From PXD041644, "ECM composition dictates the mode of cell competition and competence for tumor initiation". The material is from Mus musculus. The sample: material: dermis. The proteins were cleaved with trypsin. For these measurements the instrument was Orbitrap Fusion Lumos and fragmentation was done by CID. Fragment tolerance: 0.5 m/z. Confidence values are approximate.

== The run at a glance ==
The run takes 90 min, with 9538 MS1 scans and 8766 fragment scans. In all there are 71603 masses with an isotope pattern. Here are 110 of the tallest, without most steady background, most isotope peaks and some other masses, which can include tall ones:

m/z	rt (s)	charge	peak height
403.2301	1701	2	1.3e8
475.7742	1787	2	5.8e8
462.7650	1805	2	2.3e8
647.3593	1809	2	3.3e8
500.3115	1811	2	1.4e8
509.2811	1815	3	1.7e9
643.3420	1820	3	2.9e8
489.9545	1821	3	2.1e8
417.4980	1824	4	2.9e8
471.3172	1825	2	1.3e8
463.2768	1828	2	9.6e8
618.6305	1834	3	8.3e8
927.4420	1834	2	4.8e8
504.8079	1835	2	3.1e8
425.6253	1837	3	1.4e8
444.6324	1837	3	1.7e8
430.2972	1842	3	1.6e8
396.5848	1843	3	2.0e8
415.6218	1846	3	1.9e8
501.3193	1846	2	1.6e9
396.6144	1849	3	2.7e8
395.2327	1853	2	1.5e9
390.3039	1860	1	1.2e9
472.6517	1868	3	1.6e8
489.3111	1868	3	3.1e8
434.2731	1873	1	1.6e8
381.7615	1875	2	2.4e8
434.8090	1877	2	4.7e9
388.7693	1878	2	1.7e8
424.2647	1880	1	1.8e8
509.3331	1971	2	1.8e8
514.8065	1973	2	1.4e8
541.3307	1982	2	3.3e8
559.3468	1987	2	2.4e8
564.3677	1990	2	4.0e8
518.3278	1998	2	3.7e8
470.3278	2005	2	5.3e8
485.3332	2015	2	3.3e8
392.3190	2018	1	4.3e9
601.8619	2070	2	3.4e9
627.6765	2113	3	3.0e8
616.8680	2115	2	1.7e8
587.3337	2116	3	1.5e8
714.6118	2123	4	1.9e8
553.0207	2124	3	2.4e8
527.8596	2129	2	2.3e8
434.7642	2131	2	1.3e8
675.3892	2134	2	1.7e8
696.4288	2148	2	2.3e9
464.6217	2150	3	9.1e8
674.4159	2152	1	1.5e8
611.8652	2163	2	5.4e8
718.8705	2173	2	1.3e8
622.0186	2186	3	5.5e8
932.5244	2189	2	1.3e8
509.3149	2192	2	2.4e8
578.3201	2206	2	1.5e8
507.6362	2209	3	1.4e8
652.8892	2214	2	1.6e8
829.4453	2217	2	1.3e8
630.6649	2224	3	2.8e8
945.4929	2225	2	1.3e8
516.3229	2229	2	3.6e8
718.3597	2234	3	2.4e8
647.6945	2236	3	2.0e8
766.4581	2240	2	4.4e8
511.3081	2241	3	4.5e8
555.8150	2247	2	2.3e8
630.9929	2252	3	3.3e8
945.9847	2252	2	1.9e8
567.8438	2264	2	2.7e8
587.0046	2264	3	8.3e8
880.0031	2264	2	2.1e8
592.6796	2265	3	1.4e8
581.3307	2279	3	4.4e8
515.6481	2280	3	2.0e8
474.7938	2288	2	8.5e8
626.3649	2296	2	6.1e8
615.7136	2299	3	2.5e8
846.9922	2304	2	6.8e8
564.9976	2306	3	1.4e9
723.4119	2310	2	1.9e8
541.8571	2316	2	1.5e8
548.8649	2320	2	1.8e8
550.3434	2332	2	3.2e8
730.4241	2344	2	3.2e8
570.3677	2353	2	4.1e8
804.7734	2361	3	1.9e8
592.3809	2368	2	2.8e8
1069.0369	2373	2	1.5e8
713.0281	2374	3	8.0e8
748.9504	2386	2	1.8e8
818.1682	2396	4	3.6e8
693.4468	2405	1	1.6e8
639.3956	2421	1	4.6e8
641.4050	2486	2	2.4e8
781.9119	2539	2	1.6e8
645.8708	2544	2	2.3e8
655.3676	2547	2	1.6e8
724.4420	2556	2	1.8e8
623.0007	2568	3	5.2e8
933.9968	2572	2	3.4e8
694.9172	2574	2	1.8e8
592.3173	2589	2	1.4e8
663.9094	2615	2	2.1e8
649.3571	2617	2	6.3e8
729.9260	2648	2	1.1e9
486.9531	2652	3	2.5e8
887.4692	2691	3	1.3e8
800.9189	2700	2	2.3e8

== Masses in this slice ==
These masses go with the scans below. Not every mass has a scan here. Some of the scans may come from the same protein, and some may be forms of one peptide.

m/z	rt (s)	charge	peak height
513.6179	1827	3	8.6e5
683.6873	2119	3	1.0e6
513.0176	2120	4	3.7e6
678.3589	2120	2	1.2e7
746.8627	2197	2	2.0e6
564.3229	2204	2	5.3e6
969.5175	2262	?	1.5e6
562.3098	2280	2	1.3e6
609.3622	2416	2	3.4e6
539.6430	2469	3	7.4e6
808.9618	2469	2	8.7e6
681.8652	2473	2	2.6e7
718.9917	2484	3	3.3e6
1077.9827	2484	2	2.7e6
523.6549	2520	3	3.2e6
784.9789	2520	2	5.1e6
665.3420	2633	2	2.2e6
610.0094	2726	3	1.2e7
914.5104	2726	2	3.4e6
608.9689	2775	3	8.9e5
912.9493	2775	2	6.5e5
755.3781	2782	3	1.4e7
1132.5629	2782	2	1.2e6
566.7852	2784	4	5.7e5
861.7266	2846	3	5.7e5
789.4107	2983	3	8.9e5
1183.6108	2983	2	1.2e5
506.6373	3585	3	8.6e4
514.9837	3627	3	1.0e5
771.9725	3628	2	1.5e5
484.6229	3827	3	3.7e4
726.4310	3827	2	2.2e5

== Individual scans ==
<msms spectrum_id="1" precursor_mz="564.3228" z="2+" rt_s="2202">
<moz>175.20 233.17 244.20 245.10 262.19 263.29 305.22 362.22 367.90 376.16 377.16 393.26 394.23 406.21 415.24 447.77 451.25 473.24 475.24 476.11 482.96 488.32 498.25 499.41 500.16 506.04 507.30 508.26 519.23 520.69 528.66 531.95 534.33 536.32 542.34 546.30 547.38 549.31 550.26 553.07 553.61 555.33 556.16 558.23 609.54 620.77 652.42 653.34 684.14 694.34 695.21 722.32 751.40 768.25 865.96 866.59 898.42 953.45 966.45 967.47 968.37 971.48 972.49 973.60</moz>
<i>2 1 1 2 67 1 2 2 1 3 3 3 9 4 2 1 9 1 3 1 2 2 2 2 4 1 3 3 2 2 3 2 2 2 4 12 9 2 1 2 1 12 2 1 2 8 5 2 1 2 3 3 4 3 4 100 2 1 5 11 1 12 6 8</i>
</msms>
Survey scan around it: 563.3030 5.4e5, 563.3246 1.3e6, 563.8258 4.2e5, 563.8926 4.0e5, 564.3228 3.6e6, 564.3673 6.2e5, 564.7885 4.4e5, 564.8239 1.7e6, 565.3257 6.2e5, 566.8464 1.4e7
Ranked matches:
1. [TMTpro]-TFVVDSR (98%)
Source protein: Desmoglein-1-alpha (Dsg1a, Q61495) (or a close relative)
Assigned peaks:
| m/z | ion |
|---|---|
| 245.10 | y2-NH3 |
| 262.19 | y2 |
| 377.16 | y3 |
| 406.21 | b1 |
| 555.33 | parent-H2O++ |
| 652.42 | b3 |
| 653.34 | b3 iso1 |
| 722.32 | y6 |
| 751.40 | b4 |
| 866.59 | b5 |

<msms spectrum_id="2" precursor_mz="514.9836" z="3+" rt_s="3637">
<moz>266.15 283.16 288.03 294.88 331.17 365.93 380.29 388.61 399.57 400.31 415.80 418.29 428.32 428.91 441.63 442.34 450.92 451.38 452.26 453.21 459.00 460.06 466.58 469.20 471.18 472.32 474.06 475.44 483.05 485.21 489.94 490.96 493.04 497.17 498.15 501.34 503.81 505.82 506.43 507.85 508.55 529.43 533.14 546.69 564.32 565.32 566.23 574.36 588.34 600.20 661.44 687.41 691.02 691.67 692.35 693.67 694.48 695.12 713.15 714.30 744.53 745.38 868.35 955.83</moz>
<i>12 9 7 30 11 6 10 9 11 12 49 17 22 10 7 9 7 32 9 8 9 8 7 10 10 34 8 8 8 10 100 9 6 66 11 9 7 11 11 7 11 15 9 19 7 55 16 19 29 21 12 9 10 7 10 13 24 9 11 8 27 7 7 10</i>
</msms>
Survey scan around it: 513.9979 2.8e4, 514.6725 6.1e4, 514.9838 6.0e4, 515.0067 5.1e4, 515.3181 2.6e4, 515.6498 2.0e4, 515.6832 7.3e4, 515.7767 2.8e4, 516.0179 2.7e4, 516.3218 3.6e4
Ranked matches:
1. [TMTpro]-IM[Oxidation]PPALALQLR (99%)
Source protein: Sushi-repeat-containing protein SRPX (Srpx, Q9R0M3)
Assigned peaks:
| m/z | ion |
|---|---|
| 288.03 | y2 |
| 415.80 | b5++ |
| 418.29 | b1 |
| 472.32 | b6++ |
| 489.94 | y9++ |
| 507.85 | b7++ |
| 529.43 | y4 |
| 564.32 | b8++ |
| 565.32 | b2 |
| 566.23 | b2 iso1 |
| 600.20 | y5 |

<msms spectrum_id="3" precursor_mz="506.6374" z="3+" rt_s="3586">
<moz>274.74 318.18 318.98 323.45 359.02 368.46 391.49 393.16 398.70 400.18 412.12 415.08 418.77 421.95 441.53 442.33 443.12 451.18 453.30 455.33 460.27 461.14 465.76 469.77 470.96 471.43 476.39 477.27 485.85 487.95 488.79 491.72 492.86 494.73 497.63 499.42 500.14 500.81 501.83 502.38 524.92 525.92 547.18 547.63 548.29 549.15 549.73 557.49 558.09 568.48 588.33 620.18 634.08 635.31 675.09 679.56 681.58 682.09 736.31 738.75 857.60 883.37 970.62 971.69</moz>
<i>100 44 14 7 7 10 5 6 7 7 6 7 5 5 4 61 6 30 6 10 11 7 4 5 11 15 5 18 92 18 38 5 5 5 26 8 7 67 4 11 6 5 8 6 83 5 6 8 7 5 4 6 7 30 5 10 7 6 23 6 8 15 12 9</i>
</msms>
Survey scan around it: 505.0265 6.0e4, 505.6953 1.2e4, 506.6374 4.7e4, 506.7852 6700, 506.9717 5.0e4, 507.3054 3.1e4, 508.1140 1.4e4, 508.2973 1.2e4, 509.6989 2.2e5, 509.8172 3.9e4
Ranked matches:
1. [TMTpro]-LGNFFSPK[TMTpro] (99%)
Source protein: Ras GTPase-activating-like protein IQGAP1 (Iqgap1, Q9JKF1)
Assigned peaks:
| m/z | ion |
|---|---|
| 274.74 | y2++ |
| 318.18 | y3++ |
| 368.46 | b4++ |
| 442.33 | b5++ |
| 451.18 | y1 |
| 485.85 | b6++ |
| 500.81 | parent-H2O+++ |
| 548.29 | y2 |
| 549.15 | y2 iso1 |
| 635.31 | y3 |
| 736.31 | b4 |
| 883.37 | b5 |

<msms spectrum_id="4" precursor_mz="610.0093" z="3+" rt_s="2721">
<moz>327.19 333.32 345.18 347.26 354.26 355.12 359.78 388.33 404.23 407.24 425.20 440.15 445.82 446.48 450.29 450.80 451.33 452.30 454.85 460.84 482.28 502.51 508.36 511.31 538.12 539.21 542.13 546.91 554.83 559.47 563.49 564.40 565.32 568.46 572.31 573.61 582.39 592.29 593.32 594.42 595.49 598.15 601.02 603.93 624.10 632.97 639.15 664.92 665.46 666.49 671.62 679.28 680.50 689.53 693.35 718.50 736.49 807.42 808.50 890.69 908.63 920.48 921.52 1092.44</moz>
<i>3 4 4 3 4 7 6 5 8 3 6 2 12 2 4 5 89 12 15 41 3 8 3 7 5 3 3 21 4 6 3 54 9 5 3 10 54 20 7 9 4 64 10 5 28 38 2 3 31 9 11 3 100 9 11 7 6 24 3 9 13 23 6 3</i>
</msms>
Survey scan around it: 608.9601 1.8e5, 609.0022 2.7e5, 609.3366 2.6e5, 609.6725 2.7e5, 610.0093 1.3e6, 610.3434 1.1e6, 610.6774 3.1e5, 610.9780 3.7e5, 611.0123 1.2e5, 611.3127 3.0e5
Ranked matches:
1. [TMTpro]-C[Carbamidomethyl]EVNIN[Deamidated]GATLK[TMTpro] (95%)
Source protein: Fibrillin-2 (Fbn2, Q61555)
Assigned peaks:
| m/z | ion |
|---|---|
| 445.82 | y6-H2O++ |
| 451.33 | y1 |
| 452.30 | y1 iso1 |
| 454.85 | y6++ |
| 460.84 | b5++ |
| 511.31 | y7++ |
| 546.91 | b7++ |
| 564.40 | y2 |
| 565.32 | y2 iso1 |
| 568.46 | y8++ |
| 582.39 | b8++ |
| 594.42 | b2 |
| 595.49 | b2 iso1 |
| 624.10 | b9-H2O++ |
| 632.97 | b9++ |
| 665.46 | y3 |
| 666.49 | y3 iso1 |
| 680.50 | b10-H2O++ |
| 689.53 | b10++ |
| 693.35 | b3 |
| 718.50 | y4-H2O |
| 736.49 | y4 |
| 807.42 | b4 |
| 808.50 | b4 iso1 |
| 908.63 | y6 |
| 920.48 | b5 |
| 921.52 | b5 iso1 |
| 1092.44 | b7 |

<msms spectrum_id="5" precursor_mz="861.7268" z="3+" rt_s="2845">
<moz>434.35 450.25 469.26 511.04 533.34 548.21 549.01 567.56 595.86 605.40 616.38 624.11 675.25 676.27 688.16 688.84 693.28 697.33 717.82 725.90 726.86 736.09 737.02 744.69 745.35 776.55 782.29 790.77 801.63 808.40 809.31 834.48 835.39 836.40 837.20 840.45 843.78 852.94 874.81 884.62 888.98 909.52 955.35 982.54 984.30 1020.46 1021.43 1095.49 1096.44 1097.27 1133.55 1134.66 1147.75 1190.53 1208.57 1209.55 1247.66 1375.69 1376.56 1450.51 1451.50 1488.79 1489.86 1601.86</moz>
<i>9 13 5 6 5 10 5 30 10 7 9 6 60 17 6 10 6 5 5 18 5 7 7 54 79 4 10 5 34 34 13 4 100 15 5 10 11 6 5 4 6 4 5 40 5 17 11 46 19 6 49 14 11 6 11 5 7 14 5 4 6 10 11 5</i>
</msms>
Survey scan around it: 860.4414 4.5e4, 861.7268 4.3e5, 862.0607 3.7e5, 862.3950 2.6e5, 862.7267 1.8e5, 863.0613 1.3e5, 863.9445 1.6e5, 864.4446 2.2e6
Ranked matches:
1. [TMTpro]-EVC[Carbamidomethyl]DPDIGGQILM[Oxidation]C[Carbamidomethyl]PQC[Carbamidomethyl]DR (99%)
Source protein: Anoctamin-6 (Ano6, Q6P9J9)
Assigned peaks:
| m/z | ion |
|---|---|
| 434.35 | b1 |
| 450.25 | y3 |
| 533.34 | b2 |
| 548.21 | y8++ |
| 567.56 | b7++ |
| 595.86 | y9-H2O++ or b8++ |
| 675.25 | y5 |
| 676.27 | y5 iso1 |
| 693.28 | b3 |
| 697.33 | y11++ |
| 725.90 | y12++ |
| 736.09 | b11-H2O++ |
| 745.35 | b11++ |
| 782.29 | y13++ |
| 801.63 | b12++ |
| 808.40 | b4 |
| 809.31 | b4 iso1 |
| 835.39 | y6 |
| 836.40 | y6 iso1 |
| 982.54 | y7 |
| 1020.46 | b6 |
| 1021.43 | b6 iso1 |
| 1095.49 | y8 |
| 1096.44 | y8 iso1 |
| 1133.55 | b7 |
| 1134.66 | b7 iso1 |
| 1147.75 | b17++ |
| 1208.57 | y9 |
| 1209.55 | y9 iso1 |
| 1247.66 | b9 |
| 1375.69 | b10 |
| 1376.56 | b10 iso1 |
| 1488.79 | b11 |
| 1489.86 | b11 iso1 |
| 1601.86 | b12 |

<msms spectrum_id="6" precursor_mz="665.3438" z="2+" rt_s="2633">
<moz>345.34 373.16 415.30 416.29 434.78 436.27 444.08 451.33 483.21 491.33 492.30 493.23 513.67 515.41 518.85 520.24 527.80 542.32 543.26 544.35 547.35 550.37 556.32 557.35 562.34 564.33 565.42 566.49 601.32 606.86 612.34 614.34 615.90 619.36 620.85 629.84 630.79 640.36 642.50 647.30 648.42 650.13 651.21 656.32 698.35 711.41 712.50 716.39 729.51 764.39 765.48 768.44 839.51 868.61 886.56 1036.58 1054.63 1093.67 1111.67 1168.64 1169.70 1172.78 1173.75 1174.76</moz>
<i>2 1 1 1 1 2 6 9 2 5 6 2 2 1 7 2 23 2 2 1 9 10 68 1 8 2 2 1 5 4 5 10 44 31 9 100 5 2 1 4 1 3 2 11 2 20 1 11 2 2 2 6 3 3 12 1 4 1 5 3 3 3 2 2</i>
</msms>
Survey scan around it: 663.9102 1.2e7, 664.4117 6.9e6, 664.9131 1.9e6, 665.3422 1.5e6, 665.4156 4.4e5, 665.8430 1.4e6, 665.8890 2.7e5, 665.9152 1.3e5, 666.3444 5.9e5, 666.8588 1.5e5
Ranked matches: no reliable match

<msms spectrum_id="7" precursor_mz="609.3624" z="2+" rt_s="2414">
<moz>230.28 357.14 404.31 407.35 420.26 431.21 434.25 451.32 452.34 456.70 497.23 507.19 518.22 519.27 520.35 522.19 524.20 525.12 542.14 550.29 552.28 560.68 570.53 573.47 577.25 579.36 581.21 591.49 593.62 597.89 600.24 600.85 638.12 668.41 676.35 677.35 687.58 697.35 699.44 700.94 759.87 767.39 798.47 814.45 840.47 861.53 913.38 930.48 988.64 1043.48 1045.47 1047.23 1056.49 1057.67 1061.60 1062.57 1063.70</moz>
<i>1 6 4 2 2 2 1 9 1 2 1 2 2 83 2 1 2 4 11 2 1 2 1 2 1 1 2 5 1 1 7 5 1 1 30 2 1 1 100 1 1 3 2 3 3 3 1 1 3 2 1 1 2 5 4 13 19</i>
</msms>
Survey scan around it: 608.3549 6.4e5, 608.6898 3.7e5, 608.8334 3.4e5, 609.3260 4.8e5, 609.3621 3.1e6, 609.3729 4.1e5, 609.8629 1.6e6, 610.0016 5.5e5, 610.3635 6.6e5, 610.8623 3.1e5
Ranked matches:
1. [TMTpro]-VDPQSVIR (80%)
Source protein: Matrix metalloproteinase-9 (Mmp9, P41245), if the peptide is right
Assigned peaks:
| m/z | ion |
|---|---|
| 404.31 | b1 |
| 519.27 | b2 |
| 520.35 | b2 iso1 |
| 699.44 | y6 |
| 1043.48 | b7 |

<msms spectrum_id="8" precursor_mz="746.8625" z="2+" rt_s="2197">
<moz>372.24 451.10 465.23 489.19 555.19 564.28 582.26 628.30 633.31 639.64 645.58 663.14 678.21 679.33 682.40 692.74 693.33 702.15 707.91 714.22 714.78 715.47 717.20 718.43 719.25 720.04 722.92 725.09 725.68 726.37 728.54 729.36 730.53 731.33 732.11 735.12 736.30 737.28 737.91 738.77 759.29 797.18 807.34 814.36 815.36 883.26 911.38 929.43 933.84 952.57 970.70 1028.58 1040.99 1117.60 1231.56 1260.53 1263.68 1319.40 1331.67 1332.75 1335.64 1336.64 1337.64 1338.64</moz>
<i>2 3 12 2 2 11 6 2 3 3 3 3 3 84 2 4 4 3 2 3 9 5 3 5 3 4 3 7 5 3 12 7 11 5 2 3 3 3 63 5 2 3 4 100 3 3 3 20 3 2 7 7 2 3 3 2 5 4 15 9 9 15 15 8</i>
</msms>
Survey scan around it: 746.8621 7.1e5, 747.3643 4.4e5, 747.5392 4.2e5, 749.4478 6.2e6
Ranked matches:
1. [TMTpro]-C[Carbamidomethyl]VDGAYFNSR (99%)
Source protein: Sushi-repeat-containing protein SRPX (Srpx, Q9R0M3)
Assigned peaks:
| m/z | ion |
|---|---|
| 465.23 | b1 |
| 564.28 | b2 |
| 679.33 | b3 |
| 718.43 | b4-H2O |
| 719.25 | b4-H2O iso1 |
| 736.30 | b4 |
| 737.91 | parent-H2O++ |
| 807.34 | b5 |
| 814.36 | y7 |
| 815.36 | y7 iso1 |
| 911.38 | y8-H2O |
| 929.43 | y8 |
| 1028.58 | y9 |
| 1117.60 | b7 |
| 1231.56 | b8 |

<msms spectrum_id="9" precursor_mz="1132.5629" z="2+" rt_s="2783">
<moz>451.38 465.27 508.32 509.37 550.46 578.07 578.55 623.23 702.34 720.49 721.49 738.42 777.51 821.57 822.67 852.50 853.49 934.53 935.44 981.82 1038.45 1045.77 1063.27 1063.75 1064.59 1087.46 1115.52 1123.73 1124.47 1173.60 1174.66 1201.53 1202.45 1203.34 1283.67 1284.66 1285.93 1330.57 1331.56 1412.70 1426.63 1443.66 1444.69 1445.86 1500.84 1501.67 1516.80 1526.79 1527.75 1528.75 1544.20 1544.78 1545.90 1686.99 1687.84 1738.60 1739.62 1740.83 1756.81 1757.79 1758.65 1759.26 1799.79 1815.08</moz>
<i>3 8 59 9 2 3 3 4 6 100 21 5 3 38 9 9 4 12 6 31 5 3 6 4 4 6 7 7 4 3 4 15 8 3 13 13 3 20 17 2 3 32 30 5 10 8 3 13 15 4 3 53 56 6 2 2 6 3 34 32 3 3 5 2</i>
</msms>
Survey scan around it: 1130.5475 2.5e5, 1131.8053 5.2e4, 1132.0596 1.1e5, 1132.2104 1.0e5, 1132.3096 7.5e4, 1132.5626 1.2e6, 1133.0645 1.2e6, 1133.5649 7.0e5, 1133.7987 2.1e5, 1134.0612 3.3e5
Ranked matches:
1. [TMTpro]-C[Carbamidomethyl]LC[Carbamidomethyl]NEGYELTPDGK[TMTpro] (99%)
Source protein: Fibrillin-2 (Fbn2, Q61555)
Assigned peaks:
| m/z | ion |
|---|---|
| 451.38 | y1 |
| 465.27 | b1 |
| 508.32 | y2 |
| 509.37 | y2 iso1 |
| 550.46 | a2 |
| 702.34 | y4-H2O |
| 720.49 | y4 |
| 721.49 | y4 iso1 |
| 738.42 | b3 |
| 821.57 | y5 |
| 822.67 | y5 iso1 |
| 852.50 | b4 |
| 853.49 | b4 iso1 |
| 934.53 | y6 |
| 935.44 | y6 iso1 |
| 1038.45 | b6 |
| 1063.75 | y7 |
| 1123.73 | parent-H2O++ |
| 1173.60 | a7 |
| 1201.53 | b7 |
| 1202.45 | b7 iso1 |
| 1283.67 | y9 |
| 1284.66 | y9 iso1 |
| 1330.57 | b8 |
| 1331.56 | b8 iso1 |
| 1412.70 | y10 |
| 1426.63 | b9-NH3 |
| 1443.66 | b9 |
| 1444.69 | b9 iso1 |
| 1516.80 | a10 |
| 1526.79 | y11 |
| 1527.75 | b10-NH3 |
| 1528.75 | b10-NH3 iso1 |
| 1544.78 | b10 |
| 1545.90 | b10 iso1 |
| 1756.81 | b12 |
| 1757.79 | b12 iso1 |
| 1799.79 | y13 |

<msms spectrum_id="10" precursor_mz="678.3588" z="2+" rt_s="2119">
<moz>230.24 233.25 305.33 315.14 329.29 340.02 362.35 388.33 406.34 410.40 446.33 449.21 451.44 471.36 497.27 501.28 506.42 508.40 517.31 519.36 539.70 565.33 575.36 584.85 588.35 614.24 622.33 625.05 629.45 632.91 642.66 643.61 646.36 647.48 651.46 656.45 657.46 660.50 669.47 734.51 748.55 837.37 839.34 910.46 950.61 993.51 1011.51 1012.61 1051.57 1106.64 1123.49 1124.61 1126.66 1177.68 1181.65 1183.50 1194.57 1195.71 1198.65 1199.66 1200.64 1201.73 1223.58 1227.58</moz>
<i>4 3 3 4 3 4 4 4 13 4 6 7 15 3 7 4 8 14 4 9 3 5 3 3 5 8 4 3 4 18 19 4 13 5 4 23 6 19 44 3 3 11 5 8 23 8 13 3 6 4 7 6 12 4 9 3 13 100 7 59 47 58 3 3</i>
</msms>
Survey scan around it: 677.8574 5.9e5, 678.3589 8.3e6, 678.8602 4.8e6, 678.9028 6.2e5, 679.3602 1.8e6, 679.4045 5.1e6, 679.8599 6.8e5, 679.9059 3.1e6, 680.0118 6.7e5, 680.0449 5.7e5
Ranked matches:
1. [TMTpro]-TLC[Carbamidomethyl]C[Carbamidomethyl]ATIGR (99%)
Source protein: Fibrillin-2 (Fbn2, Q61555)
Assigned peaks:
| m/z | ion |
|---|---|
| 406.34 | b1 |
| 446.33 | y4 |
| 501.28 | b2-H2O |
| 517.31 | y5 |
| 519.36 | b2 |
| 651.46 | a3 |
| 669.47 | parent-H2O++ |
| 837.37 | y7 |
| 839.34 | b4 |
| 910.46 | b5 |
| 950.61 | y8 |
| 993.51 | b6-H2O |
| 1011.51 | b6 |
| 1012.61 | b6 iso1 |
| 1106.64 | b7-H2O |
| 1124.61 | b7 |
| 1181.65 | b8 |

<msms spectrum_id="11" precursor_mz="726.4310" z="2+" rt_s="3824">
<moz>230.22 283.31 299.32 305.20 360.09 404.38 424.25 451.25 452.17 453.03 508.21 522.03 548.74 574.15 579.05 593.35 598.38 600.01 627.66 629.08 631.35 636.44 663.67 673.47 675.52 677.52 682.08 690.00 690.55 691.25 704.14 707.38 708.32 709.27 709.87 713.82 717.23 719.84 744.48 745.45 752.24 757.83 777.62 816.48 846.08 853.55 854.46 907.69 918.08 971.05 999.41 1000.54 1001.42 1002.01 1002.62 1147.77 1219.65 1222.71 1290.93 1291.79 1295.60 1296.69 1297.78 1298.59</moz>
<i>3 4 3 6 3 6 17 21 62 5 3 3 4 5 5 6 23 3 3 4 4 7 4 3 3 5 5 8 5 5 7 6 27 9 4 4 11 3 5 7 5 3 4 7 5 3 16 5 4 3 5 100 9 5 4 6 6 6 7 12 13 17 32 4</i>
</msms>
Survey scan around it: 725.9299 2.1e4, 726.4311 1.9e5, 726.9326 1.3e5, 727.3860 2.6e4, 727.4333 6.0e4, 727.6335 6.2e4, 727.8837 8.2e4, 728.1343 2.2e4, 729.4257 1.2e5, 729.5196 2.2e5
Ranked matches:
1. [TMTpro]-FPSAFFK[TMTpro] (95%)
Source protein: Dedicator of cytokinesis protein 11 (Dock11, A2AF47)
Assigned peaks:
| m/z | ion |
|---|---|
| 424.25 | a1 |
| 451.25 | y1 |
| 452.17 | b1 |
| 453.03 | b1 iso1 |
| 598.38 | y2 |
| 636.44 | b3 |
| 707.38 | b4 |
| 717.23 | parent-H2O++ |
| 745.45 | y3 |
| 816.48 | y4 |
| 854.46 | b5 |
| 1000.54 | y6 |
| 1001.42 | y6 iso1 |

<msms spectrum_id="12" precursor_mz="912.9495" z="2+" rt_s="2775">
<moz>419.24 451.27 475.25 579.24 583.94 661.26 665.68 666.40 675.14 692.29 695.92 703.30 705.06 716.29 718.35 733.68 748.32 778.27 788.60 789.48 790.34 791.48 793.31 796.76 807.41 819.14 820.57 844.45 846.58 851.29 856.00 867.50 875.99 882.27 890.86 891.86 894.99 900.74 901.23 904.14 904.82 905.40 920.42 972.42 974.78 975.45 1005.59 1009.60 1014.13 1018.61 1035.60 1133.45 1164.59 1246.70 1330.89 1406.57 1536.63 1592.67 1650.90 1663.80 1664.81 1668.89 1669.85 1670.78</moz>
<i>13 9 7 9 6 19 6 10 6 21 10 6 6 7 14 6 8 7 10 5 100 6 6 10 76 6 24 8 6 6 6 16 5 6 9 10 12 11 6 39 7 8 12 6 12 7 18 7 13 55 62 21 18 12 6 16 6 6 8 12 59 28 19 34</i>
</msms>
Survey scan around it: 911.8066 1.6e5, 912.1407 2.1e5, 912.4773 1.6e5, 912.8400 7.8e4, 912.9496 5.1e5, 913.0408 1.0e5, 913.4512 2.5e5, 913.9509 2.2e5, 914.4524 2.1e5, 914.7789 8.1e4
Ranked matches:
1. [TMTpro]-NC[Carbamidomethyl]IDIDEC[Carbamidomethyl]LVNR (99%)
Source protein: Fibrillin-2 (Fbn2, Q61555)
Assigned peaks:
| m/z | ion |
|---|---|
| 419.24 | b1 |
| 579.24 | b2 |
| 661.26 | y5 |
| 692.29 | b3 |
| 790.34 | y6 |
| 791.48 | y6 iso1 |
| 807.41 | b4 |
| 904.14 | parent-H2O++ |
| 905.40 | y7 |
| 920.42 | b5 |
| 1018.61 | y8 |
| 1035.60 | b6 |
| 1133.45 | y9 |
| 1164.59 | b7 |
| 1246.70 | y10 |
| 1406.57 | y11 |
| 1536.63 | b10 |

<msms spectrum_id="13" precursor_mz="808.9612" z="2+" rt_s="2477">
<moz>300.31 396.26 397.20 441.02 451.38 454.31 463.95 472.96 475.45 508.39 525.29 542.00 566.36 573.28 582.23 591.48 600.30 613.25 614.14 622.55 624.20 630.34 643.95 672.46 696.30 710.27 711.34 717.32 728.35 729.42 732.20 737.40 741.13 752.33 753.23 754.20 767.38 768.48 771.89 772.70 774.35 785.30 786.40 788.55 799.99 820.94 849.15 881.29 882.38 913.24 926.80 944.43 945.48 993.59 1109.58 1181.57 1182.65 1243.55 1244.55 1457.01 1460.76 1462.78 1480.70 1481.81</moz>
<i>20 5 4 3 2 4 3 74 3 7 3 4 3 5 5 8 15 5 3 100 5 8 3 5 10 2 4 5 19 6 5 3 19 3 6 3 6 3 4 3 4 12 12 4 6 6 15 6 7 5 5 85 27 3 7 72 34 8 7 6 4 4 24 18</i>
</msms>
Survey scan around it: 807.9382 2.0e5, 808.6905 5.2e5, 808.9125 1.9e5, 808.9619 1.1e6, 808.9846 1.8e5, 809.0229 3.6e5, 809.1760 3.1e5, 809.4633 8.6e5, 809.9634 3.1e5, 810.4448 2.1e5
Ranked matches:
1. [TMTpro]-GYVLQEDGK[TMTpro] (90%)
Source protein: Fibrillin-2 (Fbn2, Q61555)
Assigned peaks:
| m/z | ion |
|---|---|
| 451.38 | y1 |
| 508.39 | y2 |
| 525.29 | b2 |
| 624.20 | b3 |
| 737.40 | b4 |
| 752.33 | y4 |
| 799.99 | parent-H2O++ |
| 993.59 | y6 |
| 1109.58 | b7 |

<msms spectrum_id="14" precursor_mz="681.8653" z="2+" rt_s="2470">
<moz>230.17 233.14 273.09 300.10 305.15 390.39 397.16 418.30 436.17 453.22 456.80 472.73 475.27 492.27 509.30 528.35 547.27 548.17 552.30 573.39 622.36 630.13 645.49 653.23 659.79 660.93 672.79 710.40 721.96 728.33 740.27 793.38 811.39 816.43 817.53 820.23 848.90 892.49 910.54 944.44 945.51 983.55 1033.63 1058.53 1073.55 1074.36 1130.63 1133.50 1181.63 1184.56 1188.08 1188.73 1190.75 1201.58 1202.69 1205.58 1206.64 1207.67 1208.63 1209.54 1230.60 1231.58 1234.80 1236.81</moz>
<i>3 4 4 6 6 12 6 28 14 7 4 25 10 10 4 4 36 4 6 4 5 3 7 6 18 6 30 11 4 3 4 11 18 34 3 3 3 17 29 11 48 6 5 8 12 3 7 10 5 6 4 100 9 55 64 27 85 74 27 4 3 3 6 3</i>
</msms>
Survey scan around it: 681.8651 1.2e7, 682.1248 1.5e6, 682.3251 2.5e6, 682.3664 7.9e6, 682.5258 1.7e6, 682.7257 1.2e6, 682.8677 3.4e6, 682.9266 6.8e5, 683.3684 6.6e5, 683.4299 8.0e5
Ranked matches:
1. [TMTpro]-IEYTVYDR (99%)
Source protein: Sushi-repeat-containing protein SRPX (Srpx, Q9R0M3)
Assigned peaks:
| m/z | ion |
|---|---|
| 273.09 | y2-NH3 |
| 390.39 | a1 |
| 418.30 | b1 |
| 436.17 | y3-NH3 |
| 453.22 | y3 |
| 547.27 | b2 |
| 548.17 | b2 iso1 |
| 552.30 | y4 |
| 653.23 | y5 |
| 672.79 | parent-H2O++ |
| 710.40 | b3 |
| 793.38 | b4-H2O |
| 811.39 | b4 |
| 816.43 | y6 |
| 817.53 | y6 iso1 |
| 892.49 | b5-H2O |
| 910.54 | b5 |
| 945.51 | y7 |
| 1073.55 | b6 |
| 1074.36 | b6 iso1 |
| 1188.73 | b7 |

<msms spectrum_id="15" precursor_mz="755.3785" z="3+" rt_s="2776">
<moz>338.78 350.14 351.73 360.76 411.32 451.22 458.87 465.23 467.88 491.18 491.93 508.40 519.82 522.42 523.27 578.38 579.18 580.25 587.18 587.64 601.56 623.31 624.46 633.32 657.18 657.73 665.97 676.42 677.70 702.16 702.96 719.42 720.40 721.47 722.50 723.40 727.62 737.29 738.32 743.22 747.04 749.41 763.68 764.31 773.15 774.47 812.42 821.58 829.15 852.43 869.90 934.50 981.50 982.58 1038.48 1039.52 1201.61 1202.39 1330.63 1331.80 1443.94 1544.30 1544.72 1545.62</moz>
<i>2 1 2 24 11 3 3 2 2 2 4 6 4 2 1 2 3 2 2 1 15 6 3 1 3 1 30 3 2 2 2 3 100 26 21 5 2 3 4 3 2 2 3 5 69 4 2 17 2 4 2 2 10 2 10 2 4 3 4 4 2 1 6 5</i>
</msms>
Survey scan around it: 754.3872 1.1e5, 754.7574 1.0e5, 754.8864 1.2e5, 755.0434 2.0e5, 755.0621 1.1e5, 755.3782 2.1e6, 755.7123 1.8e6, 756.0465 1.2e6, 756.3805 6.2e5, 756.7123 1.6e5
Same neutral mass as scan 9, in a different charge state and at about the same time. The peaks in common include scan 9's b4, b6, b7, b8, b10, y1, y2 and y4.
Ranked matches:
1. [TMTpro]-C[Carbamidomethyl]LC[Carbamidomethyl]NEGYELTPDGK[TMTpro] (99%)
Source protein: Fibrillin-2 (Fbn2, Q61555)
Assigned peaks:
| m/z | ion |
|---|---|
| 360.76 | y4++ |
| 411.32 | y5++ |
| 451.22 | y1 |
| 465.23 | b1 |
| 508.40 | y2 |
| 578.38 | b2 |
| 601.56 | b7++ |
| 623.31 | y3 |
| 624.46 | y3 iso1 |
| 665.97 | b8++ |
| 720.40 | y4 |
| 721.47 | y4 iso1 |
| 738.32 | b3 |
| 773.15 | b10++ |
| 821.58 | y5 or b11++ |
| 852.43 | b4 |
| 981.50 | b5 |
| 982.58 | b5 iso1 |
| 1038.48 | b6 |
| 1039.52 | b6 iso1 |
| 1201.61 | b7 |
| 1330.63 | b8 |
| 1331.80 | b8 iso1 |
| 1544.72 | b10 |
| 1545.62 | b10 iso1 |

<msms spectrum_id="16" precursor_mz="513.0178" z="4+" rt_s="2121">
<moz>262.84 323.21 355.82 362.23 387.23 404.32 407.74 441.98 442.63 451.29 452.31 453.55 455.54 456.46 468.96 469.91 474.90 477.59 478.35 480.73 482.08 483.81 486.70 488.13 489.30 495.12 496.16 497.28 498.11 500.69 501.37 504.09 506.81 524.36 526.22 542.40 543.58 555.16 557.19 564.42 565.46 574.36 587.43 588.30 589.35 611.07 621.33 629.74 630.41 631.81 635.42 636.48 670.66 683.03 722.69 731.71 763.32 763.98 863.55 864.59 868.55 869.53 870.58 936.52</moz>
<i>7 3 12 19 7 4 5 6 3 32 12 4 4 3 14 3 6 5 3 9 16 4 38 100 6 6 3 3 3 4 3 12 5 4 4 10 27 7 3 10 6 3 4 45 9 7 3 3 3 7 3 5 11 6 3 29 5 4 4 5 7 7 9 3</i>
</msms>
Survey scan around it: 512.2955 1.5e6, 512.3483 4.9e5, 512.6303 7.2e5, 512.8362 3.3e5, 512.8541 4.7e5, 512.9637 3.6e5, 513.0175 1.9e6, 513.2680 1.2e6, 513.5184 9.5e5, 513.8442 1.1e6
Ranked matches:
1. [TMTpro]-GPEPGSHFPEGEHVIR (99%)
Source protein: Sushi repeat-containing protein SRPX2 (Srpx2, Q8R054)
Assigned peaks:
| m/z | ion |
|---|---|
| 355.82 | y6++ |
| 362.23 | b1 |
| 387.23 | y3 |
| 468.96 | y8++ |
| 488.13 | y13+++ |
| 524.36 | y4 |
| 542.40 | y9++ |
| 588.30 | b3 |
| 589.35 | b3 iso1 |
| 670.66 | b10++ |
| 731.71 | y13++ |
| 936.52 | y8 |

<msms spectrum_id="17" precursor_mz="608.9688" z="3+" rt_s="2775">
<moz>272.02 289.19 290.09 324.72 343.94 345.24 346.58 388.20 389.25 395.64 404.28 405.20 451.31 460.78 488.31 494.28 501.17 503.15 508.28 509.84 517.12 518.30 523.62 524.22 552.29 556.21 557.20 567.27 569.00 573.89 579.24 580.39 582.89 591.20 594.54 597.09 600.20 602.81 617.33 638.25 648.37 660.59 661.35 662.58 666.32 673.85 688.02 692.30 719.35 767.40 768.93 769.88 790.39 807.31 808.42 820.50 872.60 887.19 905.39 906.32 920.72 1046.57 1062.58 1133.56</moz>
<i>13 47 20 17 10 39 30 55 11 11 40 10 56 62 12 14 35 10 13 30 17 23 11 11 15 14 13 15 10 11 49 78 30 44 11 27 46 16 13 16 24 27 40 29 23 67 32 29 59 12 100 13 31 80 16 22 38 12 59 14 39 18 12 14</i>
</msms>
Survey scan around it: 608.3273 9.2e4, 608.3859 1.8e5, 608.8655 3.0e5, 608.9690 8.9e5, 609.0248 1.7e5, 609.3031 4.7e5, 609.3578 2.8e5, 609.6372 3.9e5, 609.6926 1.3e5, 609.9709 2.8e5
Same neutral mass as scan 12, at another charge and at about the same time. The peaks in common include that scan's b2, b3, b4, y5, y6, y7 and y9.
Ranked matches:
1. [TMTpro]-NC[Carbamidomethyl]IDIDEC[Carbamidomethyl]LVNR (99%)
Source protein: Fibrillin-2 (Fbn2, Q61555)
Assigned peaks:
| m/z | ion |
|---|---|
| 289.19 | y2 |
| 388.20 | y3 |
| 389.25 | y3 iso1 |
| 395.64 | y6++ |
| 501.17 | y4 |
| 509.84 | y8++ |
| 518.30 | b6++ |
| 567.27 | y9++ |
| 573.89 | b7-H2O++ |
| 579.24 | b2 |
| 582.89 | b7++ |
| 661.35 | y5 |
| 692.30 | b3 |
| 719.35 | b9++ |
| 768.93 | b10++ |
| 790.39 | y6 |
| 807.31 | b4 |
| 808.42 | b4 iso1 |
| 905.39 | y7 |
| 906.32 | y7 iso1 |
| 1133.56 | y9 |

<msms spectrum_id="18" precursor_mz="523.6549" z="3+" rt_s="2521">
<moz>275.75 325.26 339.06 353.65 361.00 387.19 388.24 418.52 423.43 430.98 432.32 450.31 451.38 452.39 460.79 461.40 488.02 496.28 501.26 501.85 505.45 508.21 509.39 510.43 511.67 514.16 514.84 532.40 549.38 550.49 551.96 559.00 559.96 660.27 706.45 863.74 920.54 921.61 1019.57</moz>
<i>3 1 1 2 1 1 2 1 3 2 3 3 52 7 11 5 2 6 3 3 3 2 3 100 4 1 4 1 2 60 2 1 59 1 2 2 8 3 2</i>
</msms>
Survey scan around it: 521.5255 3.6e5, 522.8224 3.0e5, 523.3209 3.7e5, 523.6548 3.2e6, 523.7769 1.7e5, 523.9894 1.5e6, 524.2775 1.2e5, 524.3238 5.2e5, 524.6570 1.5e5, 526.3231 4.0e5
Ranked matches:
1. [TMTpro]-TLNTEGVVK[TMTpro] (99%)
Source protein: Coagulation factor XIII A chain (F13a1, Q8BH61)
Assigned peaks:
| m/z | ion |
|---|---|
| 275.75 | y2++ |
| 353.65 | y4++ |
| 423.43 | b5-H2O++ |
| 432.32 | b5++ |
| 451.38 | y1 |
| 452.39 | y1 iso1 |
| 460.79 | b6++ |
| 510.43 | b7++ |
| 550.49 | y2 |
| 559.96 | b8++ |
| 706.45 | y4 |
| 920.54 | b6 |
| 921.61 | b6 iso1 |
| 1019.57 | b7 |

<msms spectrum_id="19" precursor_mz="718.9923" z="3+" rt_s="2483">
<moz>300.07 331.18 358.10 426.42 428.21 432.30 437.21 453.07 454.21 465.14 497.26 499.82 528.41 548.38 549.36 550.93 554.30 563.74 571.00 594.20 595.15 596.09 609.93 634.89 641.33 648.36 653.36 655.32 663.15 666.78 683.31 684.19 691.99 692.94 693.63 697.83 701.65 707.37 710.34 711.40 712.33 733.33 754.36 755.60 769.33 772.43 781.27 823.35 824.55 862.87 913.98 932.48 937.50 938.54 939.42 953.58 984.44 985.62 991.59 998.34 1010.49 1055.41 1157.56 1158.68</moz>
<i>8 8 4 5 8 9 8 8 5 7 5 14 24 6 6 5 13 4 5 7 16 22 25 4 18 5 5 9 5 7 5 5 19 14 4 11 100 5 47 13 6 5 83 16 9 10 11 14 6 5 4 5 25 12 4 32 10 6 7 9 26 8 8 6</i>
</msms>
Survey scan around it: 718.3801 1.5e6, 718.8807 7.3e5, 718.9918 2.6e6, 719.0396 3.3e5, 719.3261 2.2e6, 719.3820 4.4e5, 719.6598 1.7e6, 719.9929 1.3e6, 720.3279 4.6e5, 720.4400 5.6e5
Ranked matches:
1. [TMTpro]-C[Carbamidomethyl]EC[Carbamidomethyl]PM[Oxidation]GYNLDYTGVR (98%)
Source protein: Fibrillin-2 (Fbn2, Q61555)
Assigned peaks:
| m/z | ion |
|---|---|
| 331.18 | y3 |
| 432.30 | y4 |
| 437.21 | a1 |
| 465.14 | b1 |
| 499.82 | b5++ |
| 528.41 | b6++ |
| 550.93 | y9++ |
| 594.20 | b2 |
| 595.15 | y5 |
| 609.93 | b7++ |
| 666.78 | b8++ |
| 701.65 | y12++ |
| 710.34 | y6 |
| 711.40 | y6 iso1 |
| 754.36 | b3 |
| 781.27 | y13++ or b10++ |
| 823.35 | y7 |
| 824.55 | y7 iso1 |
| 932.48 | b13-H2O++ |
| 937.50 | y8 |
| 938.54 | y8 iso1 |
| 998.34 | b5 |
| 1055.41 | b6 |
| 1157.56 | y10 |
| 1158.68 | y10 iso1 |

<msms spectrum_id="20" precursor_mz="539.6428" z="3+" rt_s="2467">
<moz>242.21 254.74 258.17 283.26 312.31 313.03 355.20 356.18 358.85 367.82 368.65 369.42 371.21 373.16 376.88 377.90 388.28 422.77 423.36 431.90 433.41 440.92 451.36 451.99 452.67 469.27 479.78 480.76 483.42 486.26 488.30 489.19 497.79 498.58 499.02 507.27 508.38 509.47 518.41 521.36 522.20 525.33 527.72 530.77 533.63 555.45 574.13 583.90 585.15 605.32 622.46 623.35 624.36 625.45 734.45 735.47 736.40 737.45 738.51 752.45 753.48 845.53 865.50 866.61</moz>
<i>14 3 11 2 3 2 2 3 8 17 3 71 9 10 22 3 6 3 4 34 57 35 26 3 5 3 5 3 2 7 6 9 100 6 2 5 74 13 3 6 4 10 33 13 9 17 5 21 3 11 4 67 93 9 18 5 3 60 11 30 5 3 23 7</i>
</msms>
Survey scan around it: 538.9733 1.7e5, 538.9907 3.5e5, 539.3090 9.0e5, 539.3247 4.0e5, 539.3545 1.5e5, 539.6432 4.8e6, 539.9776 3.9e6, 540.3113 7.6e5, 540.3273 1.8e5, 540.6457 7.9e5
Same neutral mass as scan 13, at another charge and at about the same time. The peaks in common include scan 13's b2, b3, b4, y1, y2 and y4.
Ranked matches:
1. [TMTpro]-GYVLQEDGK[TMTpro] (99%)
Source protein: Fibrillin-2 (Fbn2, Q61555)
Assigned peaks:
| m/z | ion |
|---|---|
| 367.82 | y4-H2O++ |
| 369.42 | b4++ |
| 376.88 | y4++ |
| 433.41 | b5++ |
| 440.92 | y5++ |
| 451.36 | y1 |
| 507.27 | b2-H2O |
| 508.38 | y2 |
| 509.47 | y2 iso1 |
| 525.33 | b2 |
| 533.63 | parent-H2O+++ |
| 555.45 | b7++ |
| 583.90 | b8++ |
| 605.32 | y3-H2O |
| 623.35 | y3 |
| 624.36 | b3 |
| 625.45 | b3 iso1 |
| 734.45 | y4-H2O |
| 735.47 | y4-H2O iso1 |
| 737.45 | b4 |
| 738.51 | b4 iso1 |
| 752.45 | y4 |
| 753.48 | y4 iso1 |
| 865.50 | b5 |
| 866.61 | b5 iso1 |

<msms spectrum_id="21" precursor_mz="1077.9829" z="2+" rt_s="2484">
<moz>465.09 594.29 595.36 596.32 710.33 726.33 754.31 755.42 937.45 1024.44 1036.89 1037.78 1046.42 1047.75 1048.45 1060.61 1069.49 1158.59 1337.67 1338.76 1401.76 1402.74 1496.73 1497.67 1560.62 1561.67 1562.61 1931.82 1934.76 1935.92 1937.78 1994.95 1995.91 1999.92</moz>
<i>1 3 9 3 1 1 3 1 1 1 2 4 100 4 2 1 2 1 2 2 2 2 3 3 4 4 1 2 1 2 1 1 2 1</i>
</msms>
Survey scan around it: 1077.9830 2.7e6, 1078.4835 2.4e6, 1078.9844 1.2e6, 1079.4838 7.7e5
Same neutral mass as scan 19, in a different charge state and at about the same time. Recurring here: that scan's b2, b3, y5 and y6.
Ranked matches:
1. [TMTpro]-C[Carbamidomethyl]EC[Carbamidomethyl]PM[Oxidation]GYNLDYTGVR (90%)
Source protein: Fibrillin-2 (Fbn2, Q61555)
Assigned peaks:
| m/z | ion |
|---|---|
| 594.29 | b2 |
| 595.36 | y5 |
| 596.32 | y5 iso1 |
| 710.33 | y6 |
| 726.33 | a3 |
| 754.31 | b3 |
| 755.42 | b3 iso1 |
| 1560.62 | b10 |
| 1561.67 | y13 |
| 1562.61 | y13 iso1 |

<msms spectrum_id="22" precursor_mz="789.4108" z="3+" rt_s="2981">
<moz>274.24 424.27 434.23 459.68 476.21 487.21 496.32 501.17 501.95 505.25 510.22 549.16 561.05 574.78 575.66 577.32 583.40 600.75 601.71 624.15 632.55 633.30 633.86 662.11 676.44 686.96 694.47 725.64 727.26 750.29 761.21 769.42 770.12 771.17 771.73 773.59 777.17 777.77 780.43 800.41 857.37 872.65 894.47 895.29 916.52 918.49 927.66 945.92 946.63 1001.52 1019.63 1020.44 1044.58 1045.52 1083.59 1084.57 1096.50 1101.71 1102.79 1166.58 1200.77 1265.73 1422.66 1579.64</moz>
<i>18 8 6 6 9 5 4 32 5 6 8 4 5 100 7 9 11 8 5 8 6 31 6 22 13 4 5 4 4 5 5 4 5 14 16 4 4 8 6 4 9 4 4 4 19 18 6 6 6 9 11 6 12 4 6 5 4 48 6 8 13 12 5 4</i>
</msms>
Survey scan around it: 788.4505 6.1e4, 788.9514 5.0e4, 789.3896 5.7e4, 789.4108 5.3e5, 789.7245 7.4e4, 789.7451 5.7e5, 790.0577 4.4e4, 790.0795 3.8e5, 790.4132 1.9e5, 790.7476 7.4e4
Ranked matches:
1. [TMTpro]-EDLQGATFVGQEPLTSDVR (99%)
Source protein: Integrin alpha-L (Itgal, P24063)
Assigned peaks:
| m/z | ion |
|---|---|
| 274.24 | y2 |
| 424.27 | b5++ |
| 434.23 | b1 |
| 476.21 | y4 |
| 577.32 | y5 |
| 600.75 | y11++ |
| 633.30 | b9++ |
| 662.11 | b10++ |
| 769.42 | y7-H2O |
| 916.52 | y8 |
| 918.49 | b6 |
| 1001.52 | b7-H2O |
| 1019.63 | b7 |
| 1020.44 | b7 iso1 |
| 1044.58 | y9 |
| 1045.52 | y9 iso1 |
| 1083.59 | y10-H2O |
| 1096.50 | b18++ |
| 1101.71 | y10 |
| 1102.79 | y10 iso1 |
| 1166.58 | b8 |
| 1200.77 | y11 |
| 1265.73 | b9 |

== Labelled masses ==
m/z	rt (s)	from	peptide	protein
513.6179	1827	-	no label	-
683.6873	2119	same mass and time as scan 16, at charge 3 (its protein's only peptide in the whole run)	[TMTpro]-GPEPGSHFPEGEHVIR	Srpx2 (rests on one peptide)
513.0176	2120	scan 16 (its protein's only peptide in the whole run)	[TMTpro]-GPEPGSHFPEGEHVIR	Srpx2 (rests on one peptide)
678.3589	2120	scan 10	[TMTpro]-TLC[Carbamidomethyl]C[Carbamidomethyl]ATIGR	Fbn2
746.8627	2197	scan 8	[TMTpro]-C[Carbamidomethyl]VDGAYFNSR	Srpx
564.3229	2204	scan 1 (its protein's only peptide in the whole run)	[TMTpro]-TFVVDSR	Dsg1a (or a close relative) (rests on one peptide)
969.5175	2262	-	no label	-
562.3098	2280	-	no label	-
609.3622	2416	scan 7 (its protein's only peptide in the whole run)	[TMTpro]-VDPQSVIR (uncertain)	Mmp9, if the peptide is right (rests on one peptide)
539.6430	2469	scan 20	[TMTpro]-GYVLQEDGK[TMTpro]	Fbn2
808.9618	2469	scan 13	[TMTpro]-GYVLQEDGK[TMTpro]	Fbn2
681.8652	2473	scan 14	[TMTpro]-IEYTVYDR	Srpx
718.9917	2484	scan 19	[TMTpro]-C[Carbamidomethyl]EC[Carbamidomethyl]PM[Oxidation]GYNLDYTGVR	Fbn2
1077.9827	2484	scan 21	[TMTpro]-C[Carbamidomethyl]EC[Carbamidomethyl]PM[Oxidation]GYNLDYTGVR	Fbn2
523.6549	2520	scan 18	[TMTpro]-TLNTEGVVK[TMTpro]	F13a1
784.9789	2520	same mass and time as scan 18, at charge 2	[TMTpro]-TLNTEGVVK[TMTpro]	F13a1
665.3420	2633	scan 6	no label	-
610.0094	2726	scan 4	[TMTpro]-C[Carbamidomethyl]EVNIN[Deamidated]GATLK[TMTpro]	Fbn2
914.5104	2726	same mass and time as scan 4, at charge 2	[TMTpro]-C[Carbamidomethyl]EVNIN[Deamidated]GATLK[TMTpro]	Fbn2
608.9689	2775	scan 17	[TMTpro]-NC[Carbamidomethyl]IDIDEC[Carbamidomethyl]LVNR	Fbn2
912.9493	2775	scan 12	[TMTpro]-NC[Carbamidomethyl]IDIDEC[Carbamidomethyl]LVNR	Fbn2
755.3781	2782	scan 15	[TMTpro]-C[Carbamidomethyl]LC[Carbamidomethyl]NEGYELTPDGK[TMTpro]	Fbn2
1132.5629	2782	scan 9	[TMTpro]-C[Carbamidomethyl]LC[Carbamidomethyl]NEGYELTPDGK[TMTpro]	Fbn2
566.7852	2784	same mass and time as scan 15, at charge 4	[TMTpro]-C[Carbamidomethyl]LC[Carbamidomethyl]NEGYELTPDGK[TMTpro]	Fbn2
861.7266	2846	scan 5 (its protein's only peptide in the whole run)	[TMTpro]-EVC[Carbamidomethyl]DPDIGGQILM[Oxidation]C[Carbamidomethyl]PQC[Carbamidomethyl]DR	Ano6 (rests on one peptide)
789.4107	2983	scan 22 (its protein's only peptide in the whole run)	[TMTpro]-EDLQGATFVGQEPLTSDVR	Itgal (rests on one peptide)
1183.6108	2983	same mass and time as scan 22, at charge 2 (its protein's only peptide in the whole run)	[TMTpro]-EDLQGATFVGQEPLTSDVR	Itgal (rests on one peptide)
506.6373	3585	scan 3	[TMTpro]-LGNFFSPK[TMTpro]	Iqgap1
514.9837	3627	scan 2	[TMTpro]-IM[Oxidation]PPALALQLR	Srpx
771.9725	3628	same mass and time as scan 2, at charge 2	[TMTpro]-IM[Oxidation]PPALALQLR	Srpx
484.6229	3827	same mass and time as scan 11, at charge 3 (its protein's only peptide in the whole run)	[TMTpro]-FPSAFFK[TMTpro]	Dock11 (rests on one peptide)
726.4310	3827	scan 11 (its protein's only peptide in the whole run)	[TMTpro]-FPSAFFK[TMTpro]	Dock11 (rests on one peptide)

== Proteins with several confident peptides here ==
- Scans 2, 8 and 14: 3 peptides of Sushi-repeat-containing protein SRPX (Srpx, Q9R0M3). These scans cover residues 133-142, 237-244 and 394-404 of its 464 residues.
- Scans 4, 9, 10, 12, 13, 15, 17, 19, 20 and 21: 6 peptides of Fibrillin-2 (Fbn2, Q61555). These scans cover residues 237-245, 800-811, 900-910, 1992-2005, 2189-2203 and 2513-2521 of its 2907 residues.